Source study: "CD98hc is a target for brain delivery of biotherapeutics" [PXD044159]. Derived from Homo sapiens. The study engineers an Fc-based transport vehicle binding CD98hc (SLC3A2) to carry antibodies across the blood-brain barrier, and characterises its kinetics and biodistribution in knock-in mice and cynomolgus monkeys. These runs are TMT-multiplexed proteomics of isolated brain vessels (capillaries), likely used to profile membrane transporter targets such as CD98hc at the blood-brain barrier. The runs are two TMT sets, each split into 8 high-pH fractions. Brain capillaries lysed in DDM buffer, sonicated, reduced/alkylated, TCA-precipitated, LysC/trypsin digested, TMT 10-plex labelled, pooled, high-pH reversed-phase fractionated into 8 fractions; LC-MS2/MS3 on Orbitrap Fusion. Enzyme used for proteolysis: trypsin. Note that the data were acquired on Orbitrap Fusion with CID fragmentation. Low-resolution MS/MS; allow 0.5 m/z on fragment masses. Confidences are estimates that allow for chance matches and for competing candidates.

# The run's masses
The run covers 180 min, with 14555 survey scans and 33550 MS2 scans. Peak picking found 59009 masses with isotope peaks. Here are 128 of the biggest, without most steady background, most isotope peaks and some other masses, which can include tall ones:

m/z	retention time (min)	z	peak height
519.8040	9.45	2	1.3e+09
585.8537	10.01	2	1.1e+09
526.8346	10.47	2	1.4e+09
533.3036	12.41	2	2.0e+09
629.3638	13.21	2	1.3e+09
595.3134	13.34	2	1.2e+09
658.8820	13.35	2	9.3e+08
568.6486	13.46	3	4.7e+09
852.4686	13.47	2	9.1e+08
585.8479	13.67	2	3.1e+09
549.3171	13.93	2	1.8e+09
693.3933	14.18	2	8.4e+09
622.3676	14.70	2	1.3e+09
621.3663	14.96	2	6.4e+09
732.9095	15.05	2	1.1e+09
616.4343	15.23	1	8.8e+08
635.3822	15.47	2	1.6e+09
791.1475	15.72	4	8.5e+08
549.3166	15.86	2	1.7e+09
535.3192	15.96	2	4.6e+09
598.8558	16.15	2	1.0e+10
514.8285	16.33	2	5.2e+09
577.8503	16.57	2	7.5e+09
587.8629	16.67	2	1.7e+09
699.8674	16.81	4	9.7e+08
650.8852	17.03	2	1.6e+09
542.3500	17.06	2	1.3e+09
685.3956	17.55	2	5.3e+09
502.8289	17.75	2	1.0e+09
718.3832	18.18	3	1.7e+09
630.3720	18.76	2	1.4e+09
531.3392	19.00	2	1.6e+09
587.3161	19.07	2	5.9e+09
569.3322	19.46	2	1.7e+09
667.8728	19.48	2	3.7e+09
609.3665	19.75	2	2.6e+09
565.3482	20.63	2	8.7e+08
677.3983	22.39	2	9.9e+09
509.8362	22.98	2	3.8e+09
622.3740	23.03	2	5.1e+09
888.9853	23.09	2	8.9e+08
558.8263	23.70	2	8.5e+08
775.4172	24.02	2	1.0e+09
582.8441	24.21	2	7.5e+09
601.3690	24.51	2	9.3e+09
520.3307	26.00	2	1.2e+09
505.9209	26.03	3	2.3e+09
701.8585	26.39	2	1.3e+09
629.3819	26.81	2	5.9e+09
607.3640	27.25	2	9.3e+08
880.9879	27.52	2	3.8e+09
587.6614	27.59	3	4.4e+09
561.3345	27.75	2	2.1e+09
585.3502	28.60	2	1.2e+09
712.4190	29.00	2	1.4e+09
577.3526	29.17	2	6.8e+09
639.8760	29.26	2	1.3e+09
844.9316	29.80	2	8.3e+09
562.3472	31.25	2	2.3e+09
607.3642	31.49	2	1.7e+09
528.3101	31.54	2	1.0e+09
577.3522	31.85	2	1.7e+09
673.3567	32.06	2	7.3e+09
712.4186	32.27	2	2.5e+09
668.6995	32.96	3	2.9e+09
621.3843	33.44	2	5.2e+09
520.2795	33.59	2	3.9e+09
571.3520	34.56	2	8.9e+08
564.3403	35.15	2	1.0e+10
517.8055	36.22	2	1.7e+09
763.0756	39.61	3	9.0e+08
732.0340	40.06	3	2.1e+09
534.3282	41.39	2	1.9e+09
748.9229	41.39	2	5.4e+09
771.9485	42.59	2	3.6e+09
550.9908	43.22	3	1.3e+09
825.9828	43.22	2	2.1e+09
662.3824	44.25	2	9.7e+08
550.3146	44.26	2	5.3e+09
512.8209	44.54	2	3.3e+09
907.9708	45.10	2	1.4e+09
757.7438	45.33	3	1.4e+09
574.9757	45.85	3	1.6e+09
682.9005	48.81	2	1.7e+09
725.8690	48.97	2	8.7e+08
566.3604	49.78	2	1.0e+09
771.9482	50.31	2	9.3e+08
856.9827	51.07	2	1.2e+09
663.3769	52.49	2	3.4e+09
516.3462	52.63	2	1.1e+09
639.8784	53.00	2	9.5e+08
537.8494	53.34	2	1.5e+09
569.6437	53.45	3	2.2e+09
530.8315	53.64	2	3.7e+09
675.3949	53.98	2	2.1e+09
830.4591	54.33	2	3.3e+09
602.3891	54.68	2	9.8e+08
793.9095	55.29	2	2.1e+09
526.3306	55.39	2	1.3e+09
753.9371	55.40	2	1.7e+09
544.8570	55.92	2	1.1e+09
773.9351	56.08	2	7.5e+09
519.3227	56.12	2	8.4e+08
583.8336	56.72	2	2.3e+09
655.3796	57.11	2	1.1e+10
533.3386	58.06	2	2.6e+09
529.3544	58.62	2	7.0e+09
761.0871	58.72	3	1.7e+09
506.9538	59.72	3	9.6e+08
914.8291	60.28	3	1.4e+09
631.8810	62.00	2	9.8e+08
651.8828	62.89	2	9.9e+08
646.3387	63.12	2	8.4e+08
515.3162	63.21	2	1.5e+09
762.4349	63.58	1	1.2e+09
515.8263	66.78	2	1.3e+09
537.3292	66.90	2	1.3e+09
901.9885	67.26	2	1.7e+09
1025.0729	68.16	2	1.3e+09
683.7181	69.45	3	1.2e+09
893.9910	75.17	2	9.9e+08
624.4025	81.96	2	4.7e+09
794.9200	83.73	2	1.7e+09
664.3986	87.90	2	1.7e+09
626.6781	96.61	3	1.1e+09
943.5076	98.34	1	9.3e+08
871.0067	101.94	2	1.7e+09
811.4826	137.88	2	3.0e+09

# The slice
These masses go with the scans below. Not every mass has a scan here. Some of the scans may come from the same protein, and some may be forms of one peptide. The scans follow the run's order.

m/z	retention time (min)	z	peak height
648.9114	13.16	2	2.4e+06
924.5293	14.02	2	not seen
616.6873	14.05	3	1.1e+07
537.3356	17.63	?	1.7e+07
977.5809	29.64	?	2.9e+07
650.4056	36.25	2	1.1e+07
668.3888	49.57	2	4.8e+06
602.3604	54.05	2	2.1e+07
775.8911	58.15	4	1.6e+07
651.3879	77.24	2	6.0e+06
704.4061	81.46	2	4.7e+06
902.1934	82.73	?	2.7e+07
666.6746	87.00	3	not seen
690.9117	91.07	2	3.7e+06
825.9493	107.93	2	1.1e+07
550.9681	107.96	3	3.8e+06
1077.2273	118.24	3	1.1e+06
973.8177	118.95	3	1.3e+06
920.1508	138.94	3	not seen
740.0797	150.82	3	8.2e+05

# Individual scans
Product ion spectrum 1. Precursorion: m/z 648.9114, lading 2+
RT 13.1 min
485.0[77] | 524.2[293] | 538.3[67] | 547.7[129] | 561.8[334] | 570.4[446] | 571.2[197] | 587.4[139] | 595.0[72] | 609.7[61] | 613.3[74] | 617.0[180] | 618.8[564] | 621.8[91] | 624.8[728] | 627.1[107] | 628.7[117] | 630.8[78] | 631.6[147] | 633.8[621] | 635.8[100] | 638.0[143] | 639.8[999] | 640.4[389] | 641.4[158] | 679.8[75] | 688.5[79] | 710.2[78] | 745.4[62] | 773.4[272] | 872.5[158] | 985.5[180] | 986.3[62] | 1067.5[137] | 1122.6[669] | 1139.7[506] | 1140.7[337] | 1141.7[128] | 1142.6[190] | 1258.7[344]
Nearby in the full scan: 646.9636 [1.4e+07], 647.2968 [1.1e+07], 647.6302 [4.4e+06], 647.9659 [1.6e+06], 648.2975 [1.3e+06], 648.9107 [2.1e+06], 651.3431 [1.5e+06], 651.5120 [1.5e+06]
Putative peptide: (tmt)-K(tmt)GEVIHR
Estimated confidence: 95%
Protein: Gem-associated protein 5 (GEMIN5, Q8TEQ6)
Fragment annotation:
524.2	y4
710.2	y6
587.4	b1
773.4	b3
872.5	b4
985.5	b5
1122.6	b6
561.8	b6²⁺
745.4	a3
639.8	p-H2O²⁺

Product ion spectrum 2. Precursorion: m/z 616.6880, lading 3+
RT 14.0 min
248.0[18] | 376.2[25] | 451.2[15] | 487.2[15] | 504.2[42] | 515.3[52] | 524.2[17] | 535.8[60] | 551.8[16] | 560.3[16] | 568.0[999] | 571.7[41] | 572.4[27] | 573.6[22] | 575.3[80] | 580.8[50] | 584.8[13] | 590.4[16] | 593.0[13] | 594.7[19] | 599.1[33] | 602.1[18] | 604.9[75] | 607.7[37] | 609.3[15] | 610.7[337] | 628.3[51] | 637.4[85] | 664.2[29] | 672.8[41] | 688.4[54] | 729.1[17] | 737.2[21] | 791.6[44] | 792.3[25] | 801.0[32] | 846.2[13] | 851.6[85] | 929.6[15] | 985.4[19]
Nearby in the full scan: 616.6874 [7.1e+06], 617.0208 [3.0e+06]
Putative peptide: (tmt)-EHGTHQQLLAQK(tmt)
Estimated confidence: 99%
Protein: ATP-dependent translocase ABCB1 (ABCB1, P08183) (or a close relative)
Fragment annotation:
376.2	y1
504.2	y2
575.3	y3
688.4	y4
929.6	y6
791.6	b5
580.8	b8²⁺
637.4	b9²⁺
672.8	b10²⁺
515.3	b7-H2O²⁺
628.3	b9-H2O²⁺
610.7	p-H2O³⁺

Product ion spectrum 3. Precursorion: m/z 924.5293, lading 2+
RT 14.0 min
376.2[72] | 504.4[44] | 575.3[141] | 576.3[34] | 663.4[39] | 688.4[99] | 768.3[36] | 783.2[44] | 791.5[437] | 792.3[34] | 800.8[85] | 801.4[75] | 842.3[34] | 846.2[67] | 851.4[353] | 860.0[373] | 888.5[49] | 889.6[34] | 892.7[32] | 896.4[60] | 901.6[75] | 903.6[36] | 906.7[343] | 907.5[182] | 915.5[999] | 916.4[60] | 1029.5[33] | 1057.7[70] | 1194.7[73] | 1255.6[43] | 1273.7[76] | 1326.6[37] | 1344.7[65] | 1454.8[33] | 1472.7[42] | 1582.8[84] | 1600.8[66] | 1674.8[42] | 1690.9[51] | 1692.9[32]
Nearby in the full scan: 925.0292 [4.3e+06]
The same neutral mass as scan 2, in a different charge state and at about the same time. The peaks in common include scan 2's b5, y1, y2, y3 and y4.
Putative peptide: (tmt)-EHGTHQQLLAQK(tmt)
Estimated confidence: 99%
Protein: ATP-dependent translocase ABCB1 (ABCB1, P08183) (or a close relative)
Fragment annotation:
376.2	y1
504.4	y2
575.3	y3
688.4	y4
801.4	y5
1057.7	y7
1194.7	y8
791.5	b5
1273.7	b9
1344.7	b10
1472.7	b11
1029.5	b7-H2O
1255.6	b9-H2O
1326.6	b10-H2O
1454.8	b11-H2O
915.5	p-H2O²⁺
576.3	y3 M+1
792.3	b5 M+1

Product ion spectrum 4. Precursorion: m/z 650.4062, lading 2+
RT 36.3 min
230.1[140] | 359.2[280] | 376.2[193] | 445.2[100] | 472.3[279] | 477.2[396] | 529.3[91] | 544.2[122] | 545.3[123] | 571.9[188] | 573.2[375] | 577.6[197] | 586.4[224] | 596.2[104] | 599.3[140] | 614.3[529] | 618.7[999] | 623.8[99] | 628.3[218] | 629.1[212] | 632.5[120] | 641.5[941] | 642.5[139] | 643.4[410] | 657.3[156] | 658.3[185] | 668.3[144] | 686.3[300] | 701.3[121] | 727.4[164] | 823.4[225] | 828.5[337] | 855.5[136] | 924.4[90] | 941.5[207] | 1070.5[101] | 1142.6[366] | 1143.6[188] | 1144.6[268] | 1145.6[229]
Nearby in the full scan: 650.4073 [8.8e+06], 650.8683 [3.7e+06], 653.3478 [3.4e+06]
Putative peptide: (tmt)-EITIHTK(tmt)
Estimated confidence: 99%
Protein: Podocalyxin (PODXL, O00592)
Fragment annotation:
376.2	y1
477.2	y2
614.3	y3
727.4	y4
828.5	y5
941.5	y6
359.2	b1
472.3	b2
573.2	b3
686.3	b4
823.4	b5
924.4	b6
596.2	y3-H2O
668.3	b4-H2O
545.3	a3
641.5	p-H2O²⁺

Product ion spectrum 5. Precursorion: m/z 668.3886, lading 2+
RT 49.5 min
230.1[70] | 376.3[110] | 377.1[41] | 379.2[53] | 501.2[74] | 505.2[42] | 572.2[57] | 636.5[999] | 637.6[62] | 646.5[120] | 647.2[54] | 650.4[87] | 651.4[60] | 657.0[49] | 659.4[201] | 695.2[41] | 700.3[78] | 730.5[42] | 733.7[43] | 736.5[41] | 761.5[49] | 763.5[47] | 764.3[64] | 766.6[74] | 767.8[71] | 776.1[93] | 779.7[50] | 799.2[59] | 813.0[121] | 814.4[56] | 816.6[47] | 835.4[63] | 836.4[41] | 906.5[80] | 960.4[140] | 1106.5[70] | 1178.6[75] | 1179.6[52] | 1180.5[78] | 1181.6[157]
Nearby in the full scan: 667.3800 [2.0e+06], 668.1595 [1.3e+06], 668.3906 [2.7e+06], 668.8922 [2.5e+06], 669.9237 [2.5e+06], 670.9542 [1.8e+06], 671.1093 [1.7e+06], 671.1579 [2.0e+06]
Putative peptide: (tmt)-SLAAQMEK(tmt)
Estimated confidence: 99%
Protein: CWF19-like protein 2 (CWF19L2, Q2TBE0)
Fragment annotation:
376.3	y1
505.2	y2
636.5	y3
764.3	y4
835.4	y5
906.5	y6
501.2	b3
572.2	b4
700.3	b5
960.4	b7
814.4	b6-NH3
659.4	p-H2O²⁺
637.6	y3 M+1
836.4	y5 M+1

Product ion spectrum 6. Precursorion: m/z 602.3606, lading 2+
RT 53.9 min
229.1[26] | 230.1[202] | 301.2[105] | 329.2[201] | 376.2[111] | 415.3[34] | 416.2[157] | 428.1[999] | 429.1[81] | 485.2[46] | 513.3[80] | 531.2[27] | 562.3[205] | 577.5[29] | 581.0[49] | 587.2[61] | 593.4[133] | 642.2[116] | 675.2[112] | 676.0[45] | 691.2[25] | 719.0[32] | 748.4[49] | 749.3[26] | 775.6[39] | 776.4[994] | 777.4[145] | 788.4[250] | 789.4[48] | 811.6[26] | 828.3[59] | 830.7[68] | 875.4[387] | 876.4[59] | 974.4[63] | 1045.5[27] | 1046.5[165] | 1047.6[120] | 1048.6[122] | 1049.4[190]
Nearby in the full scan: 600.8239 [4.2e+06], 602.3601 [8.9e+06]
Putative peptide: (tmt)-QGNLGEK(tmt)
Estimated confidence: 60%
Lower-ranked matches: (tmt)-VSPMSPK(tmt) (confidence 5%)
Another sequence also explains some of the peaks.
Fragment annotation for the leading candidate:
376.2	y1
562.3	y3
675.2	y4
642.2	b4
828.3	b6
329.2	y4-H2O²⁺
593.4	p-H2O²⁺
676.0	y4 M+1

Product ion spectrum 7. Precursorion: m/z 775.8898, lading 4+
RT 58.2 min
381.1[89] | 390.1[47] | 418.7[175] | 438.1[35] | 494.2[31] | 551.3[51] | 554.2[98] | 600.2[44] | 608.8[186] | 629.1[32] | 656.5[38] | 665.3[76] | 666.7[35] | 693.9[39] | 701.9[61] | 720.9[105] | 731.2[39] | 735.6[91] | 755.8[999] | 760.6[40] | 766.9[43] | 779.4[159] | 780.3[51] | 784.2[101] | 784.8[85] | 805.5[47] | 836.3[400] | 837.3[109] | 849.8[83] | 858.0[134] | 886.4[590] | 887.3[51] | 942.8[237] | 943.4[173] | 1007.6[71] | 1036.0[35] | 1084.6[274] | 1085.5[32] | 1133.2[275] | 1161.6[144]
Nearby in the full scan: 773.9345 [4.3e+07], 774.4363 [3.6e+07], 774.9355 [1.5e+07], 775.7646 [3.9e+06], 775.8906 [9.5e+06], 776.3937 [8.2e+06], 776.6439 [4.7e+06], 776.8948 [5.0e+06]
Putative peptide: (tmt)-SIEDQLQPNSASGSGALEHDPSSIYLR
Estimated confidence: 60%
Protein: HEAT repeat-containing protein 5B (HEATR5B, Q9P2D3), if the peptide is right
Fragment annotation:
418.7	y7²⁺
608.8	y10²⁺
665.3	y11²⁺
779.4	b13²⁺
886.4	b16²⁺
942.8	b17²⁺
1007.6	b18²⁺
1084.6	y21-H2O²⁺
720.9	y13-NH3²⁺ or y13-H2O²⁺
836.3	y16-H2O²⁺ or y16-NH3²⁺

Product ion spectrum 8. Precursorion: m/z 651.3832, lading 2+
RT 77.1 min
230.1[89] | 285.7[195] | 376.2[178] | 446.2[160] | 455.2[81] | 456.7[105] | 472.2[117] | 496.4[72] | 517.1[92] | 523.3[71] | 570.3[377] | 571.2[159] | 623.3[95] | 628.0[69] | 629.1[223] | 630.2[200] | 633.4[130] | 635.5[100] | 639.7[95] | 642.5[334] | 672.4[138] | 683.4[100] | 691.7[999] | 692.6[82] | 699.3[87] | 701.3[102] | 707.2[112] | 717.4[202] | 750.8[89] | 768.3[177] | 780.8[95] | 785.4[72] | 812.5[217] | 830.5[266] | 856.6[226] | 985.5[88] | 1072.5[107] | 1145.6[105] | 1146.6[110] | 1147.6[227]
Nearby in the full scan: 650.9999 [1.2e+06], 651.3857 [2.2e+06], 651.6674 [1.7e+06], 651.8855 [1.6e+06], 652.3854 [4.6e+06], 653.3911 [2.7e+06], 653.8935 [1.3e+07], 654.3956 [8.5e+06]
Putative peptide: (tmt)-SEALSLPTVR
Estimated confidence: 99%
Protein: Zinc finger and BTB domain-containing protein 18 (ZBTB18, Q99592)
Fragment annotation:
472.2	y4
672.4	y6
785.4	y7
856.6	y8
985.5	y9
446.2	b2
517.1	b3
717.4	b5
830.5	b6
455.2	y4-NH3
699.3	b5-H2O
812.5	b6-H2O
642.5	p-H2O²⁺

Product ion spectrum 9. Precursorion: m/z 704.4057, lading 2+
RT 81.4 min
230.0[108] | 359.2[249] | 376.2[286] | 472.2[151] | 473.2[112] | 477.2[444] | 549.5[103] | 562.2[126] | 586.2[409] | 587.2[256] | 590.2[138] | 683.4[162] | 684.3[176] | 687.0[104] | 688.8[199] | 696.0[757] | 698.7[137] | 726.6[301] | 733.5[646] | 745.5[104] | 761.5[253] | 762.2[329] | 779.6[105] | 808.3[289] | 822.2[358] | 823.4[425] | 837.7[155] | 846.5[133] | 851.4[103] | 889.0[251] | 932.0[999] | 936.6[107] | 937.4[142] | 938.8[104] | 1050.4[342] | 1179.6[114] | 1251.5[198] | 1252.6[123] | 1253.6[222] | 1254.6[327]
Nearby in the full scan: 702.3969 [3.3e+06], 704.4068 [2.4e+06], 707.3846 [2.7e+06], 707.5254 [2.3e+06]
Putative peptide: (tmt)-ELNPYWK(tmt)
Estimated confidence: 99%
Protein: CWF19-like protein 2 (CWF19L2, Q2TBE0)
Fragment annotation:
376.2	y1
562.2	y2
822.2	y4
936.6	y5
359.2	b1
472.2	b2
586.2	b3
683.4	b4
846.5	b5

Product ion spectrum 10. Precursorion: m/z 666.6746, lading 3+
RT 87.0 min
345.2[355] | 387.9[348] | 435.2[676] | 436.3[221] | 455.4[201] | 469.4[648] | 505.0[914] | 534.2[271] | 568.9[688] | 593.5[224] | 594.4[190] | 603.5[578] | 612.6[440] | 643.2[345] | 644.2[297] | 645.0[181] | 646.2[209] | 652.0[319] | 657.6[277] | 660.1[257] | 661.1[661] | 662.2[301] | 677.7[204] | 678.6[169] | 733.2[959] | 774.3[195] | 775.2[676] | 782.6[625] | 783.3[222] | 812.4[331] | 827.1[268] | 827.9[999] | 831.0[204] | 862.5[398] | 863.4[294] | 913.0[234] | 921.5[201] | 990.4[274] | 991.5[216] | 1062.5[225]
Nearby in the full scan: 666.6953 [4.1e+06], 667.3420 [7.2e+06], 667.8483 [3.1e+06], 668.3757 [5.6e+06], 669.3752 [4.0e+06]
Putative peptide: (tmt)-FEHMYAQSLQVPYR
Estimated confidence: 99%
Protein: ATP-dependent translocase ABCB1 (ABCB1, P08183)
Fragment annotation:
435.2	y3
534.2	y4
775.2	y6
862.5	y7
990.4	y8
643.2	b3
774.3	b4
469.4	b5²⁺
505.0	b6²⁺
568.9	b7²⁺
733.2	b10²⁺
782.6	b11²⁺
831.0	b12²⁺
387.9	b4²⁺ or y6²⁺
612.6	y10²⁺ or b8²⁺
436.3	y3 M+1
991.5	y8 M+1

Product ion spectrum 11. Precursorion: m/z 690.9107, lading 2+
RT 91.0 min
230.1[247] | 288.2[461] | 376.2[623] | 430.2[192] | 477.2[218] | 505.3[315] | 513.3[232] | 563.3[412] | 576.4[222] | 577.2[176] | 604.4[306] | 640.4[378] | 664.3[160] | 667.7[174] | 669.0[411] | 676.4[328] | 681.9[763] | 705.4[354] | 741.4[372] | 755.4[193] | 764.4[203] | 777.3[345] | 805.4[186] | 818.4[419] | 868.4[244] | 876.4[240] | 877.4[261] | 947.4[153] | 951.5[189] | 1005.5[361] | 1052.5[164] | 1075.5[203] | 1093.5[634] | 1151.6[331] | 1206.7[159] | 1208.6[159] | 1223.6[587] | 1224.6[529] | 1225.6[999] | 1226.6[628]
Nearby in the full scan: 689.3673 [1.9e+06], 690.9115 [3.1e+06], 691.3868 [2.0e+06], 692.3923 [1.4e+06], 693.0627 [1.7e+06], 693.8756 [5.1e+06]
Putative peptide: (tmt)-GFETLVEK(tmt)
Estimated confidence: 85%
Protein: Phosphatidylinositol-3-phosphate phosphatase MTMR1 (MTMR1, Q13613)
Fragment annotation:
376.2	y1
505.3	y2
604.4	y3
818.4	y5
947.4	y6
563.3	b3
664.3	b4
777.3	b5
876.4	b6
1005.5	b7
681.9	p-H2O²⁺

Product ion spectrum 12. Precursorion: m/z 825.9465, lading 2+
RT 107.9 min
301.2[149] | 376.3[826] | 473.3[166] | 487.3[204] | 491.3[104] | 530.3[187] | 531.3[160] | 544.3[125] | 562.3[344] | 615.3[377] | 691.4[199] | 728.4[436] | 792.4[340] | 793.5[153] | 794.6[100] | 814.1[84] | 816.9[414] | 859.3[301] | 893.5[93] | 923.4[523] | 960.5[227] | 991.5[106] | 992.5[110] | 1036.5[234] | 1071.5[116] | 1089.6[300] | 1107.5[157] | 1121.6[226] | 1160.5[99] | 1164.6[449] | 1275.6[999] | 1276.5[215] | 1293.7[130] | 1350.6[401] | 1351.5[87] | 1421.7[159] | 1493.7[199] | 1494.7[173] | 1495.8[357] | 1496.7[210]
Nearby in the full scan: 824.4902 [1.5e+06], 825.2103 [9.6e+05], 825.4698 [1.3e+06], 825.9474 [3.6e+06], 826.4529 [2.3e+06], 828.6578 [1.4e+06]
Putative peptide: (tmt)-AWGAIMTEADK(tmt)
Estimated confidence: 99%
Protein: Protein kinase C and casein kinase substrate in neurons protein 1 (PACSIN1, Q9BY11)
Fragment annotation:
376.3	y1
491.3	y2
562.3	y3
691.4	y4
792.4	y5
923.4	y6
1036.5	y7
1107.5	y8
1164.6	y9
1350.6	y10
301.2	b1
487.3	b2
544.3	b3
615.3	b4
728.4	b5
859.3	b6
960.5	b7
1089.6	b8
1160.5	b9
1275.6	b10
473.3	y2-H2O
1071.5	b8-H2O
816.9	p-H2O²⁺
793.5	y5 M+1
1276.5	b10 M+1
1351.5	y10 M+1

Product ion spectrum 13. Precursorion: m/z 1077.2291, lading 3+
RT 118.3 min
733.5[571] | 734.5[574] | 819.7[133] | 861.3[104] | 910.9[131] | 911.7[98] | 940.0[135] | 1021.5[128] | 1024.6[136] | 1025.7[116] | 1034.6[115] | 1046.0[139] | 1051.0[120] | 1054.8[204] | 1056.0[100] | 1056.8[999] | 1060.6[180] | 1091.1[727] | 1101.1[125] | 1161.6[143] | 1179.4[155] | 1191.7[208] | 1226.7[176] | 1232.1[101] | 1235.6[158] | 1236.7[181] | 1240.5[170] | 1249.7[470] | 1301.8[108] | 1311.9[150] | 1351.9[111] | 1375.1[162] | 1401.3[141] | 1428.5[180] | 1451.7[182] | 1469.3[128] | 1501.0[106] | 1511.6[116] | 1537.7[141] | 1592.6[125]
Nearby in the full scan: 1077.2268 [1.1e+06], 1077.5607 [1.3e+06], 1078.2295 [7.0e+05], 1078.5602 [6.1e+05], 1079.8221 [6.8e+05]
Putative peptide: (tmt)-VTPNGYTLDQC(cam)IQTGVDNPGHPFIK(tmt)
Estimated confidence: 90%
Protein: Creatine kinase S-type, mitochondrial (CKMT2, P17540)
Fragment annotation:
733.5	y4
1024.6	y7
1451.7	y24²⁺
861.3	b6
910.9	b14²⁺
940.0	b15²⁺
1235.6	y9-H2O
1236.7	y9-NH3

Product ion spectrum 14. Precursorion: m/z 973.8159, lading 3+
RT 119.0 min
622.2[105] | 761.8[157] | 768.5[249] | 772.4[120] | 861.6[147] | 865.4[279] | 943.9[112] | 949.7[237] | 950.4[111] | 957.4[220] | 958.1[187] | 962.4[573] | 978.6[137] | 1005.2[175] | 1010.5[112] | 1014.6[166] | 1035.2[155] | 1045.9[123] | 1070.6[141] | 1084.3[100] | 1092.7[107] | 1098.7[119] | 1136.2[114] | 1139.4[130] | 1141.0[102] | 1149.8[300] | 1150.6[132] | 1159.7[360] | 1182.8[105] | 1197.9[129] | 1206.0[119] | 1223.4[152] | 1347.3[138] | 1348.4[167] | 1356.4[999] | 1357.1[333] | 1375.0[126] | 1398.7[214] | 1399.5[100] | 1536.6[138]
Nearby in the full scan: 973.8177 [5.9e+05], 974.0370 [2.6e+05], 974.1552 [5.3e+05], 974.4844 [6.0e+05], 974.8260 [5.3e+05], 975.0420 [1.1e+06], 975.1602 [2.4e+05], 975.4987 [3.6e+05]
Putative peptide: no reliable match

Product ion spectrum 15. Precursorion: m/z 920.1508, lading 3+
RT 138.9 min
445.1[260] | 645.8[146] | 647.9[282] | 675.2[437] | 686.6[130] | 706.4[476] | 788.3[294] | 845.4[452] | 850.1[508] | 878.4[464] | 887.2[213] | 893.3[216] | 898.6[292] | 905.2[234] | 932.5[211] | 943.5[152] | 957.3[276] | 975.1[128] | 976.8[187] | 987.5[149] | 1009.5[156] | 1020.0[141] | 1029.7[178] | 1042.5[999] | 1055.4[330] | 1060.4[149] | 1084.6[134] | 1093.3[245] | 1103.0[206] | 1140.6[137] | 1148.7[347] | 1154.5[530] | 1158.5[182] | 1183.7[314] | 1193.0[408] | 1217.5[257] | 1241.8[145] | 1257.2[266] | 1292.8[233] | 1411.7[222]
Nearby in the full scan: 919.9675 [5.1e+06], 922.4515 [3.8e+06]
Putative peptide: (tmt)-QLPTSEAVVSAVSEAGASGITEAQAR
Estimated confidence: 90%
Protein: SUN domain-containing protein 1 (SUN1, O94901)
Fragment annotation:
445.1	y4
675.2	y6
788.3	y7
845.4	y8
1060.4	y11
1055.4	b8
1154.5	b9
1411.7	b12
706.4	b12²⁺
850.1	b15²⁺
878.4	b16²⁺
957.3	b18²⁺
1042.5	b20²⁺
1093.3	b21²⁺
1193.0	b23²⁺
1257.2	b24²⁺
1292.8	b25²⁺
1148.7	b22-H2O²⁺

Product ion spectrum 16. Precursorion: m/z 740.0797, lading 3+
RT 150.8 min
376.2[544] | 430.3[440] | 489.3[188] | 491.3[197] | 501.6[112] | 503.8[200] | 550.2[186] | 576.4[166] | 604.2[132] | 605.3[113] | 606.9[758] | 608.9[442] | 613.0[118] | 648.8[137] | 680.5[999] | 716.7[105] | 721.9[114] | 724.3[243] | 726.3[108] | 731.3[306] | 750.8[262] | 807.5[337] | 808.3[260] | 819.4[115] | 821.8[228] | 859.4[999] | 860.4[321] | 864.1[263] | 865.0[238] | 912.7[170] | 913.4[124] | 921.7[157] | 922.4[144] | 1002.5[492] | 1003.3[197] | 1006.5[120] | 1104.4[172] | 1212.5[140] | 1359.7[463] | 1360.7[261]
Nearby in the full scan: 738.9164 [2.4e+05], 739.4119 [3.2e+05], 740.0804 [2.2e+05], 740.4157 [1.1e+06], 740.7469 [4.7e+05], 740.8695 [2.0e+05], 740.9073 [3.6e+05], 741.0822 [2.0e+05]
Putative peptide: (tmt)-LAQMEEAPLFPGESIK(tmt)
Estimated confidence: 90%
Protein: Phosphatidylinositol-3-phosphate phosphatase MTMR1 (MTMR1, Q13613)
Fragment annotation:
376.2	y1
489.3	y2
576.4	y3
859.4	y6
430.3	y6²⁺
1006.5	y7
503.8	y7²⁺
608.9	y9²⁺
1002.5	b7
550.2	b8²⁺
1212.5	b9
606.9	b9²⁺
1359.7	b10
680.5	b10²⁺
821.8	b13²⁺
922.4	b15²⁺
860.4	y6 M+1
1003.3	b7 M+1
1360.7	b10 M+1

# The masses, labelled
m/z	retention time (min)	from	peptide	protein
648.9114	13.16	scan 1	(tmt)-K(tmt)GEVIHR	GEMIN5
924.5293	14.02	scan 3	(tmt)-EHGTHQQLLAQK(tmt)	ABCB1 (or a close relative)
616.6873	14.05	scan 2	(tmt)-EHGTHQQLLAQK(tmt)	ABCB1 (or a close relative)
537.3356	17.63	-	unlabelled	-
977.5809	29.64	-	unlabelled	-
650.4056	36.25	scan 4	(tmt)-EITIHTK(tmt)	PODXL
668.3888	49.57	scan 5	(tmt)-SLAAQMEK(tmt)	CWF19L2
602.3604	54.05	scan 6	(tmt)-QGNLGEK(tmt) (uncertain)	-
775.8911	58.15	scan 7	(tmt)-SIEDQLQPNSASGSGALEHDPSSIYLR (uncertain)	HEATR5B, if the peptide is right
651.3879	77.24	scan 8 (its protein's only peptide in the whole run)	(tmt)-SEALSLPTVR	ZBTB18 (rests on one peptide)
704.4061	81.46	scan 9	(tmt)-ELNPYWK(tmt)	CWF19L2
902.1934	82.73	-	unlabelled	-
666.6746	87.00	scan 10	(tmt)-FEHMYAQSLQVPYR	ABCB1
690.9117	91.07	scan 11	(tmt)-GFETLVEK(tmt)	MTMR1
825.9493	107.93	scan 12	(tmt)-AWGAIMTEADK(tmt)	PACSIN1
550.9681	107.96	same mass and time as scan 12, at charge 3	(tmt)-AWGAIMTEADK(tmt)	PACSIN1
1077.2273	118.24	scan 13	(tmt)-VTPNGYTLDQC(cam)IQTGVDNPGHPFIK(tmt)	CKMT2
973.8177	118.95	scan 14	unlabelled	-
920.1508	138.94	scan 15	(tmt)-QLPTSEAVVSAVSEAGASGITEAQAR	SUN1
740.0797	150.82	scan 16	(tmt)-LAQMEEAPLFPGESIK(tmt)	MTMR1

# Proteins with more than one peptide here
- Scans 2, 3 and 10: 2 peptides of ATP-dependent translocase ABCB1 (ABCB1, P08183). These scans cover residues 916-929 and 1253-1264 of its 1280 residues. 1 of the peptides could also come from a close relative.
- Scans 5 and 9: 2 peptides of CWF19-like protein 2 (CWF19L2, Q2TBE0). These scans cover residues 197-203 and 667-674 of its 894 residues.
- Scans 11 and 16: 2 peptides of Phosphatidylinositol-3-phosphate phosphatase MTMR1 (MTMR1, Q13613). These scans cover residues 92-107 and 465-472 of its 665 residues.